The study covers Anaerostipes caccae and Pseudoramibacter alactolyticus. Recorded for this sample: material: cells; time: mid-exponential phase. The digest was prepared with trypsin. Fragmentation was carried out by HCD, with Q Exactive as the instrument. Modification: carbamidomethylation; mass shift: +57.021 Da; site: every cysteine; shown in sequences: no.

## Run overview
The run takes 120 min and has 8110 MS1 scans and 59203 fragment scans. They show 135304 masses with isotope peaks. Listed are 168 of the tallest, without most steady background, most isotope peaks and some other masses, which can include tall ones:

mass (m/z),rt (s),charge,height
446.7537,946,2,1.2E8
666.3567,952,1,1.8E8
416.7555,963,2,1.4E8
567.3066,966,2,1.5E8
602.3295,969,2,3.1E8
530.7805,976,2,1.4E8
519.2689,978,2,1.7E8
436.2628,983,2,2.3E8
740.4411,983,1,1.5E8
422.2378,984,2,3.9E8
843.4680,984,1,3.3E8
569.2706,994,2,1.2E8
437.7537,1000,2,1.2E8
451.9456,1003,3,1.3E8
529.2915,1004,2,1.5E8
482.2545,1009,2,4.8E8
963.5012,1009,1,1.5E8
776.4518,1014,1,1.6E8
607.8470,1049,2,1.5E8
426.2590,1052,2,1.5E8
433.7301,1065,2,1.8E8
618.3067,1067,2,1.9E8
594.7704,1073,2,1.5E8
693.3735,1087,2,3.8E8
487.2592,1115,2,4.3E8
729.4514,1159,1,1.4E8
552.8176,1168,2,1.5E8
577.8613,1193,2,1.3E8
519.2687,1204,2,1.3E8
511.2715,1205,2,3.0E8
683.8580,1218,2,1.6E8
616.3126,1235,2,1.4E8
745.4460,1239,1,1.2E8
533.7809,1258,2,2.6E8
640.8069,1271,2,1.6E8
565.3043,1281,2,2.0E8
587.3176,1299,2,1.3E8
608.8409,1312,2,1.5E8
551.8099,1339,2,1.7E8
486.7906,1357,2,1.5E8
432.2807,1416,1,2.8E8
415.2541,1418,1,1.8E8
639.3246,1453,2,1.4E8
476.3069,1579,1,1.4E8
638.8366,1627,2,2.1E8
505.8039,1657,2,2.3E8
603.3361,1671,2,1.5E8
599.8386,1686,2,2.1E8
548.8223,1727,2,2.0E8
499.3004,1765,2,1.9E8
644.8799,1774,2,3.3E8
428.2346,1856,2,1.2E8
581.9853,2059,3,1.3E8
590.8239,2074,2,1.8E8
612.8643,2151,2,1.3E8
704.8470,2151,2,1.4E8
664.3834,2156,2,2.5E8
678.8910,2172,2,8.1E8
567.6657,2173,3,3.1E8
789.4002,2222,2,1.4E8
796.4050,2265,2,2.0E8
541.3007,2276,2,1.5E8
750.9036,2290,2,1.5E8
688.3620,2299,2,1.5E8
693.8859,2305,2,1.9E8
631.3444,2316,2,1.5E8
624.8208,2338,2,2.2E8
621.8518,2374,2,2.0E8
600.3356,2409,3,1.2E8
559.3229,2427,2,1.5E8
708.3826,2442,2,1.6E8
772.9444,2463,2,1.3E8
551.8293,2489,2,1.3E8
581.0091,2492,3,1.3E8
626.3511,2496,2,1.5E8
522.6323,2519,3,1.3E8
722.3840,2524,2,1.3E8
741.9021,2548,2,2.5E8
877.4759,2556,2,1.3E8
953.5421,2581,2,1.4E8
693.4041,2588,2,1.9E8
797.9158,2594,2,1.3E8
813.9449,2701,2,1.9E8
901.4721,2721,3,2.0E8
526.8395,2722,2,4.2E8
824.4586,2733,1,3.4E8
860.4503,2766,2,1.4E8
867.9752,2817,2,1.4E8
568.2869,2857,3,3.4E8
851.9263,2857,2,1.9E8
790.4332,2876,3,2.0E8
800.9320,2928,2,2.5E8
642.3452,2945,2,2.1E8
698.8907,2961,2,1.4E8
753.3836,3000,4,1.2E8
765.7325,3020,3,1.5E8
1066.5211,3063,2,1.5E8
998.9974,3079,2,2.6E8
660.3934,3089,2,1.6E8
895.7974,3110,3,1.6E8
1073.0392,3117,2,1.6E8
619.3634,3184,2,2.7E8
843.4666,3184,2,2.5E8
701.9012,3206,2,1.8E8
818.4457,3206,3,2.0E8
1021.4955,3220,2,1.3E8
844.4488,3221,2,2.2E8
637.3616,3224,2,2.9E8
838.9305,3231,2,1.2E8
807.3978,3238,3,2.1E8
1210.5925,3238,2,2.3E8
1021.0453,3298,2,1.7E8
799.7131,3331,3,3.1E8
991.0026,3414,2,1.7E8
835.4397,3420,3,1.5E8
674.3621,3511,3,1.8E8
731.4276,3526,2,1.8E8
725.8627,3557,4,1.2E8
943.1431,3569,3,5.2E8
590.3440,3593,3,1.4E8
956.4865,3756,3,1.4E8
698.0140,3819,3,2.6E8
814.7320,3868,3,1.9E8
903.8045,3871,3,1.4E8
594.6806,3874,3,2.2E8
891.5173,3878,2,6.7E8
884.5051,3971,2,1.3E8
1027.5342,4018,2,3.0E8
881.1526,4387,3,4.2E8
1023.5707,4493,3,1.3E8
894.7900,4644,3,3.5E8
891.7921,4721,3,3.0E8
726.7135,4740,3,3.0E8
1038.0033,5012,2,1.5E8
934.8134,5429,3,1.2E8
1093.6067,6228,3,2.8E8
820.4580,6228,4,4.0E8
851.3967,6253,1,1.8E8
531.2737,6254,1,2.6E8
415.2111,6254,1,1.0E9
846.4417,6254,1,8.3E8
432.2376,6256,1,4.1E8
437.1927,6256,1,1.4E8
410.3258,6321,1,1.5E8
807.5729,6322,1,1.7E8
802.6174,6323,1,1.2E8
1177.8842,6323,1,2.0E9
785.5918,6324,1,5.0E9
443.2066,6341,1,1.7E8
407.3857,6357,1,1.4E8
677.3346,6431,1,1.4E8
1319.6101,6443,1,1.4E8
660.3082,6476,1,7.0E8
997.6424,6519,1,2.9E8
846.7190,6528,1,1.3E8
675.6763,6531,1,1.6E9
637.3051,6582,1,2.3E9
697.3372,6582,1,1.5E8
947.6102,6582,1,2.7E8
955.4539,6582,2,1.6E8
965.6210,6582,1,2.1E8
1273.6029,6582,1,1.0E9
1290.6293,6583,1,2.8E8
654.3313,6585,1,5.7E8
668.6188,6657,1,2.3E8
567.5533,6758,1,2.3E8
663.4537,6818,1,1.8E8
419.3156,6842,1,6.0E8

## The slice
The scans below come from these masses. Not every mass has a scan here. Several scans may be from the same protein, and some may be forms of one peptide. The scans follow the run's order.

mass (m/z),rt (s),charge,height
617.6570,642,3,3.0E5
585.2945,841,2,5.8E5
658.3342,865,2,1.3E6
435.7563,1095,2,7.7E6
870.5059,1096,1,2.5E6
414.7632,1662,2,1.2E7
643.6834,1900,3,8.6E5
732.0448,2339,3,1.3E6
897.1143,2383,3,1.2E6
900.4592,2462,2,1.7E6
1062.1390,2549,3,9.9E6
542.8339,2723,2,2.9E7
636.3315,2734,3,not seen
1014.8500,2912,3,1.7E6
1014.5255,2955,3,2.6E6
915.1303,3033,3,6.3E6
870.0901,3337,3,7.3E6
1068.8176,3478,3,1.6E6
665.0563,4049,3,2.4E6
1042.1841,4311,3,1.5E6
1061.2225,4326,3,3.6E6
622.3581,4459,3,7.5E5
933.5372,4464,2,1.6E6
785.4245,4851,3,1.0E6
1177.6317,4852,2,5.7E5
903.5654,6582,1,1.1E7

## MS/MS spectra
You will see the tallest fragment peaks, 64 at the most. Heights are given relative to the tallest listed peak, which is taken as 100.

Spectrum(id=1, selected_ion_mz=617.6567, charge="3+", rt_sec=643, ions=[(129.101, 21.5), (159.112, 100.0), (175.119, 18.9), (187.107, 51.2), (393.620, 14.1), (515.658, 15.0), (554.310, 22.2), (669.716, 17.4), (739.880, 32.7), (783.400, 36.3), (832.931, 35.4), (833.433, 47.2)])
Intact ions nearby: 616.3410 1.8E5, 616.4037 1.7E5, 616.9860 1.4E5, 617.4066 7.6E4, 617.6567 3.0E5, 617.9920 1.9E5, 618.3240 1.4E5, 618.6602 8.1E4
Marked peaks: 175.119 (y(1)); 554.310 (y(4)); 739.880 (y(13)++); 783.400 (y(14)++); 832.931 (y(15)++); 187.107 (b(2)); 159.112 (a(2)); 833.433 (y(15)++ M+1)
Top hit: SVVSGNTVSHSNKHNKR
Confidence: 0.90
Source protein: Large ribosomal subunit protein bL28 (rpmB, E6MJ97)

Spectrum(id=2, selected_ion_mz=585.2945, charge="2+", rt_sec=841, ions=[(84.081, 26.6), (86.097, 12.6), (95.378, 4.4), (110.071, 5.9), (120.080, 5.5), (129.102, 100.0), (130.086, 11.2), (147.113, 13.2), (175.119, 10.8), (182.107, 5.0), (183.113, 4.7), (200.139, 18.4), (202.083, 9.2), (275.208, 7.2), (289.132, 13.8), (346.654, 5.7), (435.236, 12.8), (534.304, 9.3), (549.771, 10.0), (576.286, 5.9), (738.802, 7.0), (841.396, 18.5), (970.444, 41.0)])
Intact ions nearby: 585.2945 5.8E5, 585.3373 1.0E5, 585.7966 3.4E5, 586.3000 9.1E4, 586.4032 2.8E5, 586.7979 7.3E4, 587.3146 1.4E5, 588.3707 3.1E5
Marked peaks: 147.113 (y(1)); 275.208 (y(2)); 435.236 (y(3)); 534.304 (y(4)); 841.396 (y(6)); 970.444 (y(7)); 549.771 (y(8)++); 200.139 (b(2)); 129.102 (y(1)-H2O); 130.086 (y(1)-NH3); 183.113 (b(2)-NH3); 576.286 (p-H2O++); 289.132 (int CK); 84.081 (imm(K-NH3)); 120.080 (imm(F))
Top hit: AKECFVCKK
Confidence: 0.99
Source protein: Large ribosomal subunit protein bL28 (rpmB, E6MJ97)

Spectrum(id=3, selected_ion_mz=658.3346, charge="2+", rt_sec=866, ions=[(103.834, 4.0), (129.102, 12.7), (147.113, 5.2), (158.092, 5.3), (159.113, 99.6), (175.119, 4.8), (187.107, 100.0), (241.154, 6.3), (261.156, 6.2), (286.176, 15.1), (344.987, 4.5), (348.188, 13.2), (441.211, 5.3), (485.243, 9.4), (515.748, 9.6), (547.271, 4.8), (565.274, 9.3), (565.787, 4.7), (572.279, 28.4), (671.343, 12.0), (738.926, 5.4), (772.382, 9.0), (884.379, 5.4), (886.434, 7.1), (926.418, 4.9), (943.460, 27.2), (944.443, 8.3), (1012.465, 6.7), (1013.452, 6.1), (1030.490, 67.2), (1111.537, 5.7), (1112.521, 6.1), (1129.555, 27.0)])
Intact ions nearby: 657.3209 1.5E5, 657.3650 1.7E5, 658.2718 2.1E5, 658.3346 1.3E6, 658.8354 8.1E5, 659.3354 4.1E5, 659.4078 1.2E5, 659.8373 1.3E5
Compared with scan 1, the neutral mass is about 535.29 Da lighter. The peaks in common include scan 1's b(2). Moved by the same mass, divided by the ion's charge: that scan's y(14)++ to 515.748 (y(10)++ here), y(15)++ to 565.274 (y(11)++ here).
Marked peaks: 147.113 (y(1)); 261.156 (y(2)); 348.188 (y(3)); 485.243 (y(4)); 572.279 (y(5)); 671.343 (y(6)); 772.382 (y(7)); 886.434 (y(8)); 943.460 (y(9)); 1030.490 (y(10)); 515.748 (y(10)++); 1129.555 (y(11)); 565.274 (y(11)++); 187.107 (b(2)); 286.176 (b(3)); 129.102 (y(1)-H2O); 926.418 (y(9)-NH3); 1012.465 (y(10)-H2O); 1013.452 (y(10)-NH3); 1111.537 (y(11)-H2O); 1112.521 (y(11)-NH3); 159.113 (a(2))
Top hit: SVVSGNTVSHSNK
Confidence: 0.99
Source protein: Large ribosomal subunit protein bL28 (rpmB, E6MJ97)

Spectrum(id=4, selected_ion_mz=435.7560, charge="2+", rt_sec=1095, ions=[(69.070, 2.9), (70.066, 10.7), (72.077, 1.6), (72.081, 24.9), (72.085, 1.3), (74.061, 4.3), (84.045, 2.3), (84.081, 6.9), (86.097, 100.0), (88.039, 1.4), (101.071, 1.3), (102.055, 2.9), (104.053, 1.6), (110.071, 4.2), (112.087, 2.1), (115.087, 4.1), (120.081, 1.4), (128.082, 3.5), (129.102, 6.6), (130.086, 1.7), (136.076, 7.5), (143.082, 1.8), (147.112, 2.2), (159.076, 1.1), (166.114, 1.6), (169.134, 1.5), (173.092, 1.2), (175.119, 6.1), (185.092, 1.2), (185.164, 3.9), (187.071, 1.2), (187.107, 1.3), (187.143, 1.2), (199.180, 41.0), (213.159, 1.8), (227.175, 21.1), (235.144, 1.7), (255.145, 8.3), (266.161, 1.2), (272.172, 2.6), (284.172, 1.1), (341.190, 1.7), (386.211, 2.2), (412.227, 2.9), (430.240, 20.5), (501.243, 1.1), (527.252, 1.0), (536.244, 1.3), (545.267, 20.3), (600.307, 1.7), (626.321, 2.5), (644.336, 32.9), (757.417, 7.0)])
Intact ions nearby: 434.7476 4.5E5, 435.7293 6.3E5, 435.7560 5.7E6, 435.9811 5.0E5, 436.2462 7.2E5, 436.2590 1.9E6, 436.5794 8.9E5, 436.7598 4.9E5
Marked peaks: 175.119 (y(1)); 272.172 (y(2)); 430.240 (y(4)); 545.267 (y(5)); 644.336 (y(6)); 757.417 (y(7)); 227.175 (b(2)); 255.145 (y(2)-NH3); 412.227 (y(4)-H2O); 527.252 (y(5)-H2O); 626.321 (y(6)-H2O); 199.180 (a(2)); 159.076 (int GT); 185.164 (int LV-CO); 213.159 (int LV); 70.066 (imm(P)); 72.081 (imm(V)); 74.061 (imm(T)); 86.097 (imm(L/I)); 88.039 (imm(D)); 112.087 (imm(R-NH3))
Top hit: ILVDGTPR
Confidence: 0.99
Source protein: Large ribosomal subunit protein bL28 (rpmB, E6MJ97)

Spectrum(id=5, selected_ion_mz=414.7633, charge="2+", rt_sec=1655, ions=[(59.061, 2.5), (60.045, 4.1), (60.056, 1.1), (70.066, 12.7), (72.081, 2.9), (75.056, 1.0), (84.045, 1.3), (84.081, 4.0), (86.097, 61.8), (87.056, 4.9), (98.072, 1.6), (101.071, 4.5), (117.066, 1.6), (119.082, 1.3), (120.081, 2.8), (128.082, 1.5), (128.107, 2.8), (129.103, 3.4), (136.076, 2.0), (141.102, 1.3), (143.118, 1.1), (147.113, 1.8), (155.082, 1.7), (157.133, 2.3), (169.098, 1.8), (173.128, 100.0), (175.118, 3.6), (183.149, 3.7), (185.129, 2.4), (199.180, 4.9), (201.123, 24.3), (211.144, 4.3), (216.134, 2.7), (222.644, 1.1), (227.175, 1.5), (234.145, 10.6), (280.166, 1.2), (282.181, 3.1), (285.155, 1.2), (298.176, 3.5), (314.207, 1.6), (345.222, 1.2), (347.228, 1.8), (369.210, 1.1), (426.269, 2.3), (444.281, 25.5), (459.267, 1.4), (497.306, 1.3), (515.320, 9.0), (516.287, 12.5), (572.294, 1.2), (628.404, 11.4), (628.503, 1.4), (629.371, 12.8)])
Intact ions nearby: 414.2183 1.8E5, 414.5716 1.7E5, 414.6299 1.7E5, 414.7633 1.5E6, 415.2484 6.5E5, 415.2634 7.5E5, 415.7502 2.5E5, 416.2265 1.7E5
Marked peaks: no assignments
Top hit: no confident match

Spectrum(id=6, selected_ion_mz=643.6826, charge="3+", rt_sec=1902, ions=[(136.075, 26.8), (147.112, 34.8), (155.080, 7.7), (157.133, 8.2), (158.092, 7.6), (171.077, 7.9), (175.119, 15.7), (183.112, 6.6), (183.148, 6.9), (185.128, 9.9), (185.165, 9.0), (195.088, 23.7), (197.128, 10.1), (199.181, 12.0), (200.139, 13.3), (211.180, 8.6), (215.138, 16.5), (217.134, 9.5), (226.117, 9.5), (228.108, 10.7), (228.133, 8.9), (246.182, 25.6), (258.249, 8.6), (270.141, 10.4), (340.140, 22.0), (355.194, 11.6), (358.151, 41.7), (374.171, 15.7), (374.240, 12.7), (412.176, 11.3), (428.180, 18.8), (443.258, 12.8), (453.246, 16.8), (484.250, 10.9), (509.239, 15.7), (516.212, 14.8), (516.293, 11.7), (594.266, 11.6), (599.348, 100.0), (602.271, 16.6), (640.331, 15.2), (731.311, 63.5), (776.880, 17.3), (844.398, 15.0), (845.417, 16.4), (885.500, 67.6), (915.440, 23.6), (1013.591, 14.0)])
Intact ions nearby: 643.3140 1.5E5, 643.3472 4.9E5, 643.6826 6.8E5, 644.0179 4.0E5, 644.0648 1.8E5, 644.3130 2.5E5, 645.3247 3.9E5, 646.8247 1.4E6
Marked peaks: 147.112 (y(1)); 246.182 (y(2)); 885.500 (y(8)); 443.258 (y(8)++); 1013.591 (y(9)); 195.088 (b(2)); 358.151 (b(3)); 228.108 (b(4)++); 602.271 (b(5)); 731.311 (b(6)); 844.398 (b(7)); 915.440 (b(8)); 340.140 (b(3)-H2O); 776.880 (b(14)-NH3++); 157.133 (int IA-CO); 185.128 (int IA); 200.139 (int AK); 374.171 (int PFE); 428.180 (int PENS); 640.331 (int PENSVI); 136.075 (imm(Y))
Top hit: HGYPFEIAKPENSVIVK as its M+1 isotope
Confidence: 0.99
Source protein: Alpha-1,4 glucan phosphorylase (glgP, E6MEA5)

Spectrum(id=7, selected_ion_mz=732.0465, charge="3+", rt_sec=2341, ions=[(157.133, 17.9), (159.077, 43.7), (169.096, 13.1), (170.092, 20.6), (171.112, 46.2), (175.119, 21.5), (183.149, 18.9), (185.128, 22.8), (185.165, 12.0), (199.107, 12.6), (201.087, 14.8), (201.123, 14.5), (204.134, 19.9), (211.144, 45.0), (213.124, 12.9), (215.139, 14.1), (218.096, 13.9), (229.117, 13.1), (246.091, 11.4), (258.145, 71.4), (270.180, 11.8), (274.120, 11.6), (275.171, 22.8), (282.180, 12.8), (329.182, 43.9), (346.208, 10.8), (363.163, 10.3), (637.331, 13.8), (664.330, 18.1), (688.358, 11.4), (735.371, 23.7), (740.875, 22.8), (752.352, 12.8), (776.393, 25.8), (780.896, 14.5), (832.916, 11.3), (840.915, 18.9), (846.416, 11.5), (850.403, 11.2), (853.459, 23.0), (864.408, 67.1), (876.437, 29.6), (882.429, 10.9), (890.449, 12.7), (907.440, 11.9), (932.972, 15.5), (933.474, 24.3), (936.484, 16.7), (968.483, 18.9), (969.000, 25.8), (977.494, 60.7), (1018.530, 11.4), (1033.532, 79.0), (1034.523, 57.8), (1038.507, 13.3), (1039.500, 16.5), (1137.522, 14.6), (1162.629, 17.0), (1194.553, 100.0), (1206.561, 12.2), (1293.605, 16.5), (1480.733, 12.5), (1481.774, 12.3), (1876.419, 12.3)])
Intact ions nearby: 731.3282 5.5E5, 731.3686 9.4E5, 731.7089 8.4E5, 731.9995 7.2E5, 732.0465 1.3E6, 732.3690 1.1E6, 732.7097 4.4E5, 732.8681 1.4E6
Marked peaks: 204.134 (y(2)); 275.171 (y(3)); 346.208 (y(4)); 637.331 (y(6)); 752.352 (y(7)); 936.484 (y(9)); 1033.532 (y(10)); 1480.733 (y(14)); 740.875 (y(14)++); 776.393 (y(15)++); 840.915 (y(16)++); 876.437 (y(17)++); 932.972 (y(18)++); 159.077 (b(2)); 258.145 (b(3)); 329.182 (b(4)); 282.180 (int PLA); 363.163 (int YQA); 933.474 (y(18)++ M+1)
Top hit: SAVALAEAN[+0.9840]GFKPLADYQAAGK as its M+1 isotope
Confidence: 0.90
Source protein: M18 family aminopeptidase (HMP0721_0845, E6MFT4)

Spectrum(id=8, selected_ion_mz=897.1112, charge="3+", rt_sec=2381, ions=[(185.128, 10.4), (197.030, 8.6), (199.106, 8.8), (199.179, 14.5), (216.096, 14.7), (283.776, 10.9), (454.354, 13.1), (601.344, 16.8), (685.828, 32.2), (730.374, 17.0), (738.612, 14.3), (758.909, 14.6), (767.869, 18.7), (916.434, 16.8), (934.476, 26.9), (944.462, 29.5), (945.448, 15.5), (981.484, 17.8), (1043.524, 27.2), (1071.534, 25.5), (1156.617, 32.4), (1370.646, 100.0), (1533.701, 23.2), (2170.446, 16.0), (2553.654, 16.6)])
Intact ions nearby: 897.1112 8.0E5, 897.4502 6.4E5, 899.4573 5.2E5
Marked peaks: 601.344 (y(5)); 730.374 (y(6)); 934.476 (y(8)); 1071.534 (y(9)); 1370.646 (y(12)); 685.828 (y(12)++); 1533.701 (y(13)); 944.462 (b(9)); 1043.524 (b(10)); 1156.617 (b(11)); 199.106 (b(2)-NH3); 185.128 (int AI); 216.096 (int SQ)
Top hit: KSEAEAISQVLYPSDHGFEGQQLR
Confidence: 0.90
Source protein: Alpha-1,4 glucan phosphorylase (glgP, E6MEA5)

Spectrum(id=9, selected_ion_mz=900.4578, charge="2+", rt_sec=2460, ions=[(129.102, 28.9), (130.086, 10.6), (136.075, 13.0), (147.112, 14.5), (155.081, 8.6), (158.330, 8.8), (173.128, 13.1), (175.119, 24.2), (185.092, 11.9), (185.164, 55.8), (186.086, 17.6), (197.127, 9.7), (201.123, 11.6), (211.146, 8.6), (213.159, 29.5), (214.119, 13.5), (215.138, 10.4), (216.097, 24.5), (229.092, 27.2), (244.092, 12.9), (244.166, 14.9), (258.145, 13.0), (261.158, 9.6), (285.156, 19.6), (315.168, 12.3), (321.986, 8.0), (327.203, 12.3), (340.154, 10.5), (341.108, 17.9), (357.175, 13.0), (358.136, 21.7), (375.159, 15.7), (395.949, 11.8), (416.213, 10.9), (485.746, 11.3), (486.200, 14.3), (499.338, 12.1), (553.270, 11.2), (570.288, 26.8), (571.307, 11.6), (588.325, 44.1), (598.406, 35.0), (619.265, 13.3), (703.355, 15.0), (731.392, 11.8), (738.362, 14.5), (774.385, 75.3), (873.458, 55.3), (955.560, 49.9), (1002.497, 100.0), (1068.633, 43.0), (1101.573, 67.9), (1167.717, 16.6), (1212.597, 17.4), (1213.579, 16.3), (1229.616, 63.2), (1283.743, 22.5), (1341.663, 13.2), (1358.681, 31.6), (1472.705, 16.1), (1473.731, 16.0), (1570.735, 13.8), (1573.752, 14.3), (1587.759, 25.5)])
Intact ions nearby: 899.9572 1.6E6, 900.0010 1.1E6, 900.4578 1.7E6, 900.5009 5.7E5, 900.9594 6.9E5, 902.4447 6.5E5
Marked peaks: 175.119 (y(1)); 588.325 (y(4)); 703.355 (y(5)); 774.385 (y(6)); 873.458 (y(7)); 1002.497 (y(8)); 1101.573 (y(9)); 1229.616 (y(10)); 1358.681 (y(11)); 1472.705 (y(12)); 213.159 (b(2)); 327.203 (b(3)); 570.288 (b(5)); 571.307 (y(4)-NH3); 1212.597 (y(10)-NH3); 1341.663 (y(11)-NH3); 553.270 (b(5)-NH3); 185.164 (a(2)); 214.119 (int VN); 216.097 (int NE-CO); 229.092 (int NN); 244.092 (int NE); 357.175 (int EQV); 358.136 (int NNE)
Top hit: IVNNEQVEVADNWLR as its M+1 isotope
Confidence: 0.99
Source protein: Alpha-1,4 glucan phosphorylase (glgP, E6MEA5)

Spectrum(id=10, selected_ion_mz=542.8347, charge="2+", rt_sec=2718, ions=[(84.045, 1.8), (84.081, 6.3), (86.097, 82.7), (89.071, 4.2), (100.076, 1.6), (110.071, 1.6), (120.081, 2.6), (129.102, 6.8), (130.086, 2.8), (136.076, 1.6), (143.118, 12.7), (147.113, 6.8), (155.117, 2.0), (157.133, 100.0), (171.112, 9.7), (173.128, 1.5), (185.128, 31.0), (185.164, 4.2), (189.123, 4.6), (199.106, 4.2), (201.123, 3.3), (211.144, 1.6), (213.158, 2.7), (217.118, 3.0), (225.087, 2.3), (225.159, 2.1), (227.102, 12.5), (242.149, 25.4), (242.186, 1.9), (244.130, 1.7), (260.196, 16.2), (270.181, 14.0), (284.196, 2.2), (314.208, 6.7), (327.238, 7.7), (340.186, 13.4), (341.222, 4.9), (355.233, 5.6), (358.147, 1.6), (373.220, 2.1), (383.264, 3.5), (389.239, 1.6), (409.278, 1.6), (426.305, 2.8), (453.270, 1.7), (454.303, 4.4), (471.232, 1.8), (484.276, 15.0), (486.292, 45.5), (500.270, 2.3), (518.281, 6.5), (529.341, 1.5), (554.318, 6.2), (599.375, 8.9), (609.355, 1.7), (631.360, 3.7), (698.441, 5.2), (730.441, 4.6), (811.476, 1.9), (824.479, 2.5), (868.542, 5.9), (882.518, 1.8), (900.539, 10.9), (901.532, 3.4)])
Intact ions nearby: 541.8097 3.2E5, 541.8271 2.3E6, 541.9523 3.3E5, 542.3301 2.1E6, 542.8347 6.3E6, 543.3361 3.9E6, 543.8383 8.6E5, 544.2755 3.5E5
Marked peaks: 147.113 (y(1)); 389.239 (y(3)); 242.149 (b(2)); 355.233 (b(3)); 484.276 (b(4)); 129.102 (y(1)-H2O); 130.086 (y(1)-NH3); 143.118 (a(1)); 327.238 (a(3)); 84.045 (imm(E-H2O)); 84.081 (imm(K-NH3)); 86.097 (imm(L/I))
Top hit: K[+42.0106]AIEVLIEK
Confidence: 0.50
Also possible: K[+42.0106]AIEVLEIK [0.05]
The order of two neighbouring residues is in doubt.
Source protein: UbiC transcription regulator-associated domain protein (ANACAC_02917, B0MHF5, Anaerostipes caccae), if the peptide is right

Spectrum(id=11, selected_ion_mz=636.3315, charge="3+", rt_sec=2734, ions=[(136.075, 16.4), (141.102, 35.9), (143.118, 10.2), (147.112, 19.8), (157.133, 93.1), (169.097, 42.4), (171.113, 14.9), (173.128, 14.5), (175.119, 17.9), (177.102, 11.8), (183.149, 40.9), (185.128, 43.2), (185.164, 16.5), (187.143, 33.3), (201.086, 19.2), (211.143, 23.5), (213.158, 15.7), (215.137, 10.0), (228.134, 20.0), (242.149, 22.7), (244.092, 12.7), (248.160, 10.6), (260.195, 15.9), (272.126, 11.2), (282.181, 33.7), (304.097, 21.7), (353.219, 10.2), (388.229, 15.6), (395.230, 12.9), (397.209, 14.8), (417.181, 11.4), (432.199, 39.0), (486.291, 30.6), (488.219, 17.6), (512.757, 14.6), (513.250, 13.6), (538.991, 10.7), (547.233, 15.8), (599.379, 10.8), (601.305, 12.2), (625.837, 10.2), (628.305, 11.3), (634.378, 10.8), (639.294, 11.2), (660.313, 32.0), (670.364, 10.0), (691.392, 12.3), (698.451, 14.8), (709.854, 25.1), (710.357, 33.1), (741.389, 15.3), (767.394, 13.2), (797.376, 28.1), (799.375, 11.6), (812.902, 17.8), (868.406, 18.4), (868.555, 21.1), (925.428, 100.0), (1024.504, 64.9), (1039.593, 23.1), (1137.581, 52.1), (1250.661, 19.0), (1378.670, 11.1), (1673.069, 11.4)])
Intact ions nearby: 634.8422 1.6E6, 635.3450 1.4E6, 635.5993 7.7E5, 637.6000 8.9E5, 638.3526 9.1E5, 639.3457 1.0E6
Marked peaks: 175.119 (y(1)); 432.199 (y(3)); 547.233 (y(4)); 660.313 (y(5)); 797.376 (y(6)); 868.406 (y(7)); 925.428 (y(8)); 1024.504 (y(9)); 512.757 (y(9)++); 1137.581 (y(10)); 1250.661 (y(11)); 625.837 (y(11)++); 812.902 (y(15)++); 169.097 (b(2)); 282.181 (b(3)); 353.219 (b(4)); 141.102 (a(2)); 228.134 (int VGA); 244.092 (int ADG); 304.097 (int DGM); 397.209 (int PLAD); 417.181 (int DGML)
Top hit: APLADGMLIVGAHLDCPR as its M+1 isotope
Confidence: 0.99
Source protein: M18 family aminopeptidase (HMP0721_0845, E6MFT4)

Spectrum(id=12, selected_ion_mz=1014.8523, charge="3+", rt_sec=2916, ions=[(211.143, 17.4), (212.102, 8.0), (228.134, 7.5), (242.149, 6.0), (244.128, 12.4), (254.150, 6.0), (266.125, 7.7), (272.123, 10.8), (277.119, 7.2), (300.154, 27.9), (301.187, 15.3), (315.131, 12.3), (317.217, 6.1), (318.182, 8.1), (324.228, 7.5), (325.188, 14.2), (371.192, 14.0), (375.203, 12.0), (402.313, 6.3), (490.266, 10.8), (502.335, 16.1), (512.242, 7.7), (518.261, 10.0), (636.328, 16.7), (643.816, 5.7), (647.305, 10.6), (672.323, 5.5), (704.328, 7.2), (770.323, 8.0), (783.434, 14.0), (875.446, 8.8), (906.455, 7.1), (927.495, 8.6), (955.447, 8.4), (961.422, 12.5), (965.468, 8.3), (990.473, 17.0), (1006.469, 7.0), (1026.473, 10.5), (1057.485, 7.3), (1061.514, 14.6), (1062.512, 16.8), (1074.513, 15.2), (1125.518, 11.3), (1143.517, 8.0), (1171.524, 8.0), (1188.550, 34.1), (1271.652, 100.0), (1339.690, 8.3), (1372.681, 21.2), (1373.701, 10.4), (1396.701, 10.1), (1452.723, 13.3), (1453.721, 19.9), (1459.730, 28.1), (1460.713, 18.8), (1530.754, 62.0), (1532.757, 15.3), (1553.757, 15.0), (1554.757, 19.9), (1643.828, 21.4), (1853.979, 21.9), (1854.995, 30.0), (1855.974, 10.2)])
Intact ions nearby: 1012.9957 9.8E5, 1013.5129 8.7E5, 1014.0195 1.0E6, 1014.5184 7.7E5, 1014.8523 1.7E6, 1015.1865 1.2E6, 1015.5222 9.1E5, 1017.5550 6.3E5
Marked peaks: 317.217 (y(3)); 502.335 (y(5)); 875.446 (y(8)); 990.473 (y(9)); 1061.514 (y(10)); 1271.652 (y(12)); 636.328 (y(12)++); 1372.681 (y(13)); 1459.730 (y(14)); 1530.754 (y(15)); 1643.828 (y(16)); 1853.979 (y(18)); 927.495 (y(18)++); 300.154 (b(3)); 371.192 (b(4)); 518.261 (b(5)); 647.305 (b(6)); 704.328 (b(7)); 961.422 (b(9)); 1074.513 (b(10)); 1188.550 (b(11)); 1057.485 (b(10)-NH3); 1171.524 (b(11)-NH3); 490.266 (a(5)); 211.143 (int PL); 212.102 (int NP); 228.134 (int LN); 242.149 (int QL); 272.123 (int AEA); 277.119 (int FE); 315.131 (int GEQ); 324.228 (int PLI); 325.188 (int LNP); 1062.512 (y(10) M+1); 1854.995 (y(18) M+1)
Top hit: VAEAFEGEQLNPLIASTPLADEEDGKAVK as its M+1 isotope
Confidence: 0.99
Source protein: M18 family aminopeptidase (HMP0721_0845, E6MFT4)

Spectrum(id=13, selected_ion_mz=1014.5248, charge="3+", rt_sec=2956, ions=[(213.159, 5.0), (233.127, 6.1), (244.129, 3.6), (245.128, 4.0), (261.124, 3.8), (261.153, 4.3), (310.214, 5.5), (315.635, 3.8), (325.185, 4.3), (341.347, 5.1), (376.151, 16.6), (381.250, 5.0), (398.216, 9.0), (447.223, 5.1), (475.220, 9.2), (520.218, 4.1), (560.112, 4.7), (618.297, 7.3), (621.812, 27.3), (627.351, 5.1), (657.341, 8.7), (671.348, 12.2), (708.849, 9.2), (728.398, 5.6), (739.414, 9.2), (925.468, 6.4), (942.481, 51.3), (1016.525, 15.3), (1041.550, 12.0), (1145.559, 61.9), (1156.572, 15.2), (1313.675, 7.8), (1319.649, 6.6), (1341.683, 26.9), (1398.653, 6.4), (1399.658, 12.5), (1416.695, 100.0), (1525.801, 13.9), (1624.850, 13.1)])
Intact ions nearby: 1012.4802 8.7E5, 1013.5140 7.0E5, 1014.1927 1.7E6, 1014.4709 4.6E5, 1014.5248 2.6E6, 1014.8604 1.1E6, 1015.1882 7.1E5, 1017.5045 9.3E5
Marked peaks: 261.153 (y(2)); 398.216 (y(3)); 618.297 (y(5)); 942.481 (y(8)); 1041.550 (y(9)); 1156.572 (y(10)); 1319.649 (y(11)); 1416.695 (y(12)); 708.849 (y(12)++); 213.159 (b(2)); 739.414 (b(6)); 1016.525 (b(8)); 1145.559 (b(9)); 621.812 (b(10)++); 1341.683 (b(11)); 671.348 (b(11)++); 1525.801 (b(13)); 1624.850 (b(14)); 244.129 (y(2)-NH3); 925.468 (y(8)-NH3); 1399.658 (y(12)-NH3); 1313.675 (b(23)-NH3++); 233.127 (int PY-CO); 261.124 (int PY); 310.214 (int PVL); 325.185 (int PVQ); 376.151 (int PYD); 381.250 (int PVLA); 475.220 (int VPYD)
Top hit: LVFIHENYEPVLAVPYDVPVQGYHNK as its M+1 isotope
Confidence: 0.99
Source protein: Alpha-1,4 glucan phosphorylase (glgP, E6MEA5)

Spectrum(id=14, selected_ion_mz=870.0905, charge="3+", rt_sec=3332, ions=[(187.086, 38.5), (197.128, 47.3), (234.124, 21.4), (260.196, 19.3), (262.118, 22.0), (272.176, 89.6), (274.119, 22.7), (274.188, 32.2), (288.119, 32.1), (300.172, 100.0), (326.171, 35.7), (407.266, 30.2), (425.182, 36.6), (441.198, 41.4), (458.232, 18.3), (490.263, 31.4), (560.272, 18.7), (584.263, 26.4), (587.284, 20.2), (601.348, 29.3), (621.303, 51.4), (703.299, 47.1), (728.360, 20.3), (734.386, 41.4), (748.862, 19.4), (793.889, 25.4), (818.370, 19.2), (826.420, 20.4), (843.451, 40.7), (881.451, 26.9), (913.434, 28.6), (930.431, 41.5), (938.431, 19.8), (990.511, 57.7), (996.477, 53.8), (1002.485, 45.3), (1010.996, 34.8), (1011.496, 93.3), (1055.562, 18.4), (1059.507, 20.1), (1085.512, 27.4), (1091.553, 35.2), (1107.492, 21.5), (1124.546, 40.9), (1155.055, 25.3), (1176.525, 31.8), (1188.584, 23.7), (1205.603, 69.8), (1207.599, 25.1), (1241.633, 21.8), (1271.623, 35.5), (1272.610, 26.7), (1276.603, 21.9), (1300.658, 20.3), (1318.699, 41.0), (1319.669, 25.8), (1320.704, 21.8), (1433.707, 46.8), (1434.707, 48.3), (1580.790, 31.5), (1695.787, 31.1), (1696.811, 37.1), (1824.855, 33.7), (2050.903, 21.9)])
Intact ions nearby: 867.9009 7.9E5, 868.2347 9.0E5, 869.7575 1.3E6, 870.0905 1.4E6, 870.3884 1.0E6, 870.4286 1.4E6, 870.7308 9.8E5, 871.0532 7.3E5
Marked peaks: 260.196 (y(2)); 407.266 (y(3)); 601.348 (y(5)); 843.451 (y(7)); 990.511 (y(8)); 1091.553 (y(9)); 1205.603 (y(10)); 1318.699 (y(11)); 1433.707 (y(12)); 1580.790 (y(13)); 1695.787 (y(14)); 1824.855 (y(15)); 1010.996 (y(17)++); 300.172 (b(2)); 458.232 (b(4)); 587.284 (b(5)); 826.420 (y(7)-NH3); 1188.584 (y(10)-NH3); 1300.658 (y(11)-H2O); 1002.485 (y(17)-NH3++); 272.176 (a(2)); 288.119 (int SAE); 326.171 (int EPV); 441.198 (int PVED); 703.299 (int PVEDFD); 1011.496 (y(17)++ M+1); 1434.707 (y(12) M+1)
Top hit: LWSAEPVEDFDLNTFNQGHFLK as its M+1 isotope
Confidence: 0.99
Source protein: Alpha-1,4 glucan phosphorylase (glgP, E6MEA5)

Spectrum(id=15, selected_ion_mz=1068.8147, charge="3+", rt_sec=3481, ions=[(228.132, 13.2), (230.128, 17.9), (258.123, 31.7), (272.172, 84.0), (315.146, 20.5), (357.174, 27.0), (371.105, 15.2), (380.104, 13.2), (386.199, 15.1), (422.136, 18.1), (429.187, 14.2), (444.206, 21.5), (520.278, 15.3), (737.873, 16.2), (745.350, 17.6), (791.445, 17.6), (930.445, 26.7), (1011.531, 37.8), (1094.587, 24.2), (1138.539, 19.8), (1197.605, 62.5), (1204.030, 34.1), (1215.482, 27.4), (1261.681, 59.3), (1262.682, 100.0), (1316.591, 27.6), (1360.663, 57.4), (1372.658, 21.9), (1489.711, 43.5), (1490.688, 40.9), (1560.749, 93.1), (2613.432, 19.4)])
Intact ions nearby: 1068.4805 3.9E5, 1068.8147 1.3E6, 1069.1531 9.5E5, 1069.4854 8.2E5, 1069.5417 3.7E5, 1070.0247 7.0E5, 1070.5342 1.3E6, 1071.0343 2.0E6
Marked peaks: 791.445 (y(6)); 1011.531 (y(8)); 1197.605 (y(10)); 1360.663 (y(11)); 1489.711 (y(12)); 745.350 (y(12)++); 1560.749 (y(13)); 930.445 (y(16)++); 1316.591 (y(23)++); 258.123 (b(2)); 444.206 (b(3)); 230.128 (a(2)); 228.132 (int NL); 315.146 (int WQ); 357.174 (int NLE); 429.187 (int WQN)
Top hit: WAWQNLEDGEDEAVAEYGEGYKNFLNR as its M+1 isotope
Confidence: 0.75
Also possible: WAWQ[+0.9840]NLEDGEDEAVAEYGEGYKNFLNR [0.10]
Deamidation and a 13C precursor both add about 1 Da.
Source protein: M18 family aminopeptidase (HMP0721_0845, E6MFT4)

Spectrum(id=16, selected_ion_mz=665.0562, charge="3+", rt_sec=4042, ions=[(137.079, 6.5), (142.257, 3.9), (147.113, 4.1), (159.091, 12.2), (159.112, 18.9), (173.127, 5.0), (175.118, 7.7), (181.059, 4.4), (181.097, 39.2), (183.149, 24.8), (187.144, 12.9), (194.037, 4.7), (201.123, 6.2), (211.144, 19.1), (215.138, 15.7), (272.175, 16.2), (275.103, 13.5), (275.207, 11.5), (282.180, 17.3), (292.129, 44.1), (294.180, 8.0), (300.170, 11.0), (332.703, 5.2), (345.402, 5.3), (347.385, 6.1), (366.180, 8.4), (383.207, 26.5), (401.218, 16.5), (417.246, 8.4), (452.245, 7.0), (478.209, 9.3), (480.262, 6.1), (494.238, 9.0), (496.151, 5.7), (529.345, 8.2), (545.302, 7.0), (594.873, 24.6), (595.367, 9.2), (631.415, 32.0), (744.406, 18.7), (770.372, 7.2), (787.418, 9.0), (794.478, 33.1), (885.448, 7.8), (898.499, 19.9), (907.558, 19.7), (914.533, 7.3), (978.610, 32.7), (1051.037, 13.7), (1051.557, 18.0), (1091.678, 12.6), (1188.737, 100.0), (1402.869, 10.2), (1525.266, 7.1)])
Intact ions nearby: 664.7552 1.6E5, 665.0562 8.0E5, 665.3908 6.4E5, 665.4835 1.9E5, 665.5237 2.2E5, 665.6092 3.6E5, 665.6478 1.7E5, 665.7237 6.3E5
Marked peaks: 147.113 (y(1)); 275.207 (y(2)); 631.415 (y(6)); 794.478 (y(7)); 907.558 (y(8)); 1091.678 (y(10)); 1188.737 (y(11)); 594.873 (y(11)++); 1402.869 (y(13)); 292.129 (b(2)); 478.209 (b(3)); 275.103 (b(2)-NH3); 787.418 (b(6)-H2O); 885.448 (b(7)-NH3); 173.127 (int TV-CO); 183.149 (int IP-CO); 187.144 (int LT-CO); 201.123 (int TV); 211.144 (int IP); 215.138 (int LT); 272.175 (int WL-CO); 282.180 (int PLA); 300.170 (int WL); 383.207 (int WLT-H2O); 401.218 (int WLT); 159.091 (imm(W))
Top hit: YQWLTIPLALYGTVVKK
Confidence: 0.99
Source protein: M18 family aminopeptidase (HMP0721_0845, E6MFT4)

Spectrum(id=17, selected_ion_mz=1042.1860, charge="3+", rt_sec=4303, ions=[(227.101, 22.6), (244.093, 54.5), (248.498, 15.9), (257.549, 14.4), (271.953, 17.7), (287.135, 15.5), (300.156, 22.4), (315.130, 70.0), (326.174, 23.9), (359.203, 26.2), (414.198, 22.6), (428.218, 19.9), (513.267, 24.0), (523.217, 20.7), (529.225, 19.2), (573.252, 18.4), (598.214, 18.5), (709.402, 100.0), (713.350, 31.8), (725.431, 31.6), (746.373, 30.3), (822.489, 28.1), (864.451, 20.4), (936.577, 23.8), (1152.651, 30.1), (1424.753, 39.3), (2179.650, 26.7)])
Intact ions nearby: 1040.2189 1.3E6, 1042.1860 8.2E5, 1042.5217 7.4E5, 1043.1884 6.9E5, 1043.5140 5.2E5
Marked peaks: 709.402 (y(6)); 822.489 (y(7)); 1424.753 (y(12)); 244.093 (b(3)); 315.130 (b(4)); 414.198 (b(5)); 529.225 (b(6)); 713.350 (b(8)); 287.135 (a(4)); 300.156 (int DIA)
Top hit: DGAAVDIAIGDGEGDPVFCITDLLPHLSQK as its M+1 isotope
Confidence: 0.90
Source protein: M18 family aminopeptidase (HMP0721_0845, E6MFT4)

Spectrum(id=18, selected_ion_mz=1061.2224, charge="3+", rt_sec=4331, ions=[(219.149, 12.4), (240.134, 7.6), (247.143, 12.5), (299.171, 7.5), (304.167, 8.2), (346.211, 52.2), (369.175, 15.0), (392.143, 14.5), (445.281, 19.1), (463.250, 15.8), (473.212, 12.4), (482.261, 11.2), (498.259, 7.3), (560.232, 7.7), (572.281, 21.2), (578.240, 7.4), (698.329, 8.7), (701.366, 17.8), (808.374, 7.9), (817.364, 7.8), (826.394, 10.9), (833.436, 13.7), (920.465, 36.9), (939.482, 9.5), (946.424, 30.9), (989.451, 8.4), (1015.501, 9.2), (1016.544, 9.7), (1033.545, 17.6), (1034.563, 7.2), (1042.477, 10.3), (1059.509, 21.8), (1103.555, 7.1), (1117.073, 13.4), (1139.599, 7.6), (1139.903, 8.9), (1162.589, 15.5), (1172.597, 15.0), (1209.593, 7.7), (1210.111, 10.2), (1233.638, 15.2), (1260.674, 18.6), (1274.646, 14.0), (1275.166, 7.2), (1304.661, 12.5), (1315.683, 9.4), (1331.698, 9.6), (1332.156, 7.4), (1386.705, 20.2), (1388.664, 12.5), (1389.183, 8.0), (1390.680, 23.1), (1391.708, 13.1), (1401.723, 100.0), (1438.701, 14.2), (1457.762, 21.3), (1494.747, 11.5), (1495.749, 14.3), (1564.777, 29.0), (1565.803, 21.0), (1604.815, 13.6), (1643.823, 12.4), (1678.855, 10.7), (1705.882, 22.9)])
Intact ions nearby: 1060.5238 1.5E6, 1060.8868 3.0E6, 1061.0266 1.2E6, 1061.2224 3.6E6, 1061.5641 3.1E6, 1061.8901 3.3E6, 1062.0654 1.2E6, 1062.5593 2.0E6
Marked peaks: 463.250 (y(5)); 833.436 (y(8)); 920.465 (y(9)); 1033.545 (y(10)); 1162.589 (y(11)); 1233.638 (y(12)); 1304.661 (y(13)); 1401.723 (y(14)); 701.366 (y(14)++); 1564.777 (y(15)); 346.211 (b(3)); 445.281 (b(4)); 1016.544 (b(9)); 1390.680 (b(13)); 1172.597 (b(11)-H2O); 240.134 (int PAA); 369.175 (int PAAE); 473.212 (int PNFN); 482.261 (int PAAEI); 572.281 (int PNFNV)
Top hit: VVFVPNFNVSSAEIIYPAAEISEQISTAGK as its M+1 isotope
Confidence: 0.90
Source protein: Alpha-1,4 glucan phosphorylase (glgP, E6MEA5)

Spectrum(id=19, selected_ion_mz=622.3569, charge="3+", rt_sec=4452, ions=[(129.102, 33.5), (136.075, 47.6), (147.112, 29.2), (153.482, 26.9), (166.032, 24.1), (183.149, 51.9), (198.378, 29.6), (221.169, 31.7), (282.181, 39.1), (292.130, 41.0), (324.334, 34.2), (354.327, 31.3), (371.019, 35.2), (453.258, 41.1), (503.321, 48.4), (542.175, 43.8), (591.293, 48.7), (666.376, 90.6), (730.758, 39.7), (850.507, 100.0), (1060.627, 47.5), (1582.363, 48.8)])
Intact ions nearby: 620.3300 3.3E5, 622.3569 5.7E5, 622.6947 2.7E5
Against scan 16, the neutral mass is about 128.10 Da lighter. Recurring here: scan 16's b(2) and y(1). Shifted by that mass: that scan's y(6) to 503.321 (y(5) here), y(7) to 666.376 (y(6) here), y(11) to 1060.627 (y(10) here).
Marked peaks: 147.112 (y(1)); 503.321 (y(5)); 666.376 (y(6)); 850.507 (y(8)); 1060.627 (y(10)); 292.130 (b(2)); 591.293 (b(4)); 129.102 (y(1)-H2O); 282.181 (int PLA); 136.075 (imm(Y))
Top hit: YQWLTIPLALYGTVVK
Confidence: 0.90
Source protein: M18 family aminopeptidase (HMP0721_0845, E6MFT4)

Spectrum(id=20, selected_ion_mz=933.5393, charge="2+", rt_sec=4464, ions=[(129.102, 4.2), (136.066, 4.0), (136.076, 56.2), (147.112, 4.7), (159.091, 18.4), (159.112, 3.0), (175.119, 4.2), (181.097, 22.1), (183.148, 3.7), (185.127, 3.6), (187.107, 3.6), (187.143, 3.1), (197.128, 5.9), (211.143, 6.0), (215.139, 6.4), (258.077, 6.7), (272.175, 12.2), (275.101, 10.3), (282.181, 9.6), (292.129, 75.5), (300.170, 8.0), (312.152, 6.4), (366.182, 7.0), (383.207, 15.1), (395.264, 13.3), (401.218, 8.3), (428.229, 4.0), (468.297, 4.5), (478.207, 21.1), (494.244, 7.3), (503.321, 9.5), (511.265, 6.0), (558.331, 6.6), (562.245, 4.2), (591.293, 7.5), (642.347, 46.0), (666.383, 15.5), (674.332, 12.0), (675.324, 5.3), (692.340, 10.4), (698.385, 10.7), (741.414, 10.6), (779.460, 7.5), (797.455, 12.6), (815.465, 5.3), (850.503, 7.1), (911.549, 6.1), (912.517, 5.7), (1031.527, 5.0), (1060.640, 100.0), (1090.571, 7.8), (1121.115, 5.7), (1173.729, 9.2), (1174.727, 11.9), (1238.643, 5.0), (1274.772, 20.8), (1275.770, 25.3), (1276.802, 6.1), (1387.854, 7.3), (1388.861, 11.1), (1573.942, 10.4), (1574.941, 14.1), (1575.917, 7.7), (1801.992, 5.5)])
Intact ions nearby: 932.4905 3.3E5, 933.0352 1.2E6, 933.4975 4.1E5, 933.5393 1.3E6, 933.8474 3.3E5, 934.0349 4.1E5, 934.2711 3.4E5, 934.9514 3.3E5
Marked peaks: 147.112 (y(1)); 503.321 (y(5)); 666.383 (y(6)); 779.460 (y(7)); 850.503 (y(8)); 1060.640 (y(10)); 1173.729 (y(11)); 1274.772 (y(12)); 1387.854 (y(13)); 1573.942 (y(14)); 292.129 (b(2)); 478.207 (b(3)); 591.293 (b(4)); 692.340 (b(5)); 129.102 (y(1)-H2O); 275.101 (b(2)-NH3); 674.332 (b(5)-H2O); 183.148 (int IP-CO); 185.127 (int LA); 187.143 (int LT-CO); 197.128 (int LT-H2O); 211.143 (int IP); 215.139 (int LT); 272.175 (int WL-CO); 282.181 (int PLA); 300.170 (int WL); 383.207 (int WLT-H2O); 395.264 (int IPLA); 401.218 (int WLT); 428.229 (int QWL); 558.331 (int PLALY); 136.076 (imm(Y)); 159.091 (imm(W)); 1174.727 (y(11) M+1); 1275.770 (y(12) M+1); 1388.861 (y(13) M+1); 1574.941 (y(14) M+1)
Top hit: YQWLTIPLALYGTVVK as its M+1 isotope
Confidence: 0.99
Source protein: M18 family aminopeptidase (HMP0721_0845, E6MFT4)

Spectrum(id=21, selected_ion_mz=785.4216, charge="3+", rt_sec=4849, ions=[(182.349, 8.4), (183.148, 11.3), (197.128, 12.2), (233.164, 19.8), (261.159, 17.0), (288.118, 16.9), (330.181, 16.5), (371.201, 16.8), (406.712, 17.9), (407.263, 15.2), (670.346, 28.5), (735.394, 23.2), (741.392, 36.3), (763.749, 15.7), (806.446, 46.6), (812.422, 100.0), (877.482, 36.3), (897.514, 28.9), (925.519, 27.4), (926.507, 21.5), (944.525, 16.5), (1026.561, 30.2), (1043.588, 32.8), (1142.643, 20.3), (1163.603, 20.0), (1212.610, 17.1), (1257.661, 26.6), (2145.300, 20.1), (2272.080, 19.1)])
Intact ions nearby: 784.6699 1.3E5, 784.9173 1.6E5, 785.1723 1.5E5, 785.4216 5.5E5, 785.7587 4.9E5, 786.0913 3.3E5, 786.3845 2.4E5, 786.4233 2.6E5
Marked peaks: 1043.588 (y(10)); 1142.643 (y(11)); 1257.661 (y(12)); 371.201 (b(3)); 670.346 (b(6)); 741.392 (b(7)); 812.422 (b(8)); 406.712 (b(8)++); 925.519 (b(9)); 1026.561 (b(10)); 1212.610 (b(12)); 897.514 (a(9)); 288.118 (int TAD)
Top hit: RVDAVEAAITADVNDALDLLAAK
Confidence: 0.90
Source protein: Adenosylcobinamide kinase (HMP0721_1590, E6MI57)

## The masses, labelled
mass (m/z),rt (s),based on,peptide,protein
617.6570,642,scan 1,SVVSGNTVSHSNKHNKR,rpmB
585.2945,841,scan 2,AKECFVCKK,rpmB
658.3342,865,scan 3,SVVSGNTVSHSNK,rpmB
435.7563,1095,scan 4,ILVDGTPR,rpmB
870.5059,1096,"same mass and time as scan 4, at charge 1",ILVDGTPR,rpmB
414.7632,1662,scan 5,unlabelled,-
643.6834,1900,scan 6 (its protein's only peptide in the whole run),HGYPFEIAKPENSVIVK as its M+1 isotope,glgP (rests on one peptide)
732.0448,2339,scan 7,SAVALAEAN[+0.9840]GFKPLADYQAAGK as its M+1 isotope,M18 family aminopeptidase (E6MFT4)
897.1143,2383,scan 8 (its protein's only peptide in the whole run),KSEAEAISQVLYPSDHGFEGQQLR,glgP (rests on one peptide)
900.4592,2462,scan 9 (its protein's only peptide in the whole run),IVNNEQVEVADNWLR as its M+1 isotope,glgP (rests on one peptide)
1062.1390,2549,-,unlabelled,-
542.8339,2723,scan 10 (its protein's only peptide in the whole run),K[+42.0106]AIEVLIEK (only a guess),"UbiC transcription regulator-associated domain protein (B0MHF5), if the peptide is right (rests on one peptide)"
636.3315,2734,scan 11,APLADGMLIVGAHLDCPR as its M+1 isotope,M18 family aminopeptidase (E6MFT4)
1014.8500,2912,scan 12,VAEAFEGEQLNPLIASTPLADEEDGKAVK as its M+1 isotope,M18 family aminopeptidase (E6MFT4)
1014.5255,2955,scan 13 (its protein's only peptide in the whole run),LVFIHENYEPVLAVPYDVPVQGYHNK as its M+1 isotope,glgP (rests on one peptide)
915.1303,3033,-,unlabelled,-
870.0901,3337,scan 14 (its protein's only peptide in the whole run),LWSAEPVEDFDLNTFNQGHFLK as its M+1 isotope,glgP (rests on one peptide)
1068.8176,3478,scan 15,WAWQNLEDGEDEAVAEYGEGYKNFLNR as its M+1 isotope (uncertain),M18 family aminopeptidase (E6MFT4)
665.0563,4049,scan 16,YQWLTIPLALYGTVVKK,M18 family aminopeptidase (E6MFT4)
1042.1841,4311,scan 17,DGAAVDIAIGDGEGDPVFCITDLLPHLSQK as its M+1 isotope,M18 family aminopeptidase (E6MFT4)
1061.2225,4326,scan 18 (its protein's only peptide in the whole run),VVFVPNFNVSSAEIIYPAAEISEQISTAGK as its M+1 isotope,glgP (rests on one peptide)
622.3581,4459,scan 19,YQWLTIPLALYGTVVK,M18 family aminopeptidase (E6MFT4)
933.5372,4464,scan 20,YQWLTIPLALYGTVVK as its M+1 isotope,M18 family aminopeptidase (E6MFT4)
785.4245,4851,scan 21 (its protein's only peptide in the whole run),RVDAVEAAITADVNDALDLLAAK,Adenosylcobinamide kinase (E6MI57) (rests on one peptide)
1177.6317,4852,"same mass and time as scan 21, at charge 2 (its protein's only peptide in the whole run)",RVDAVEAAITADVNDALDLLAAK,Adenosylcobinamide kinase (E6MI57) (rests on one peptide)
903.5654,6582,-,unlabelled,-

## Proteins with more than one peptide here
- Scans 1, 2, 3 and 4: 4 peptides of Large ribosomal subunit protein bL28 (rpmB, E6MJ97). These scans cover residues 2-27 and 38-45 of its 62 residues.
- Scans 6, 8, 9, 13, 14 and 18: 6 peptides of Alpha-1,4 glucan phosphorylase (glgP, E6MEA5). These scans cover residues 162-193, 207-232, 239-260, 265-288 and 630-659 of its 818 residues.
- Scans 7, 11, 12, 15, 16, 17, 19 and 20: 7 peptides of M18 family aminopeptidase (HMP0721_0845, E6MFT4). These scans cover residues 18-44, 54-75, 99-116, 144-190 and 196-224 of its 476 residues.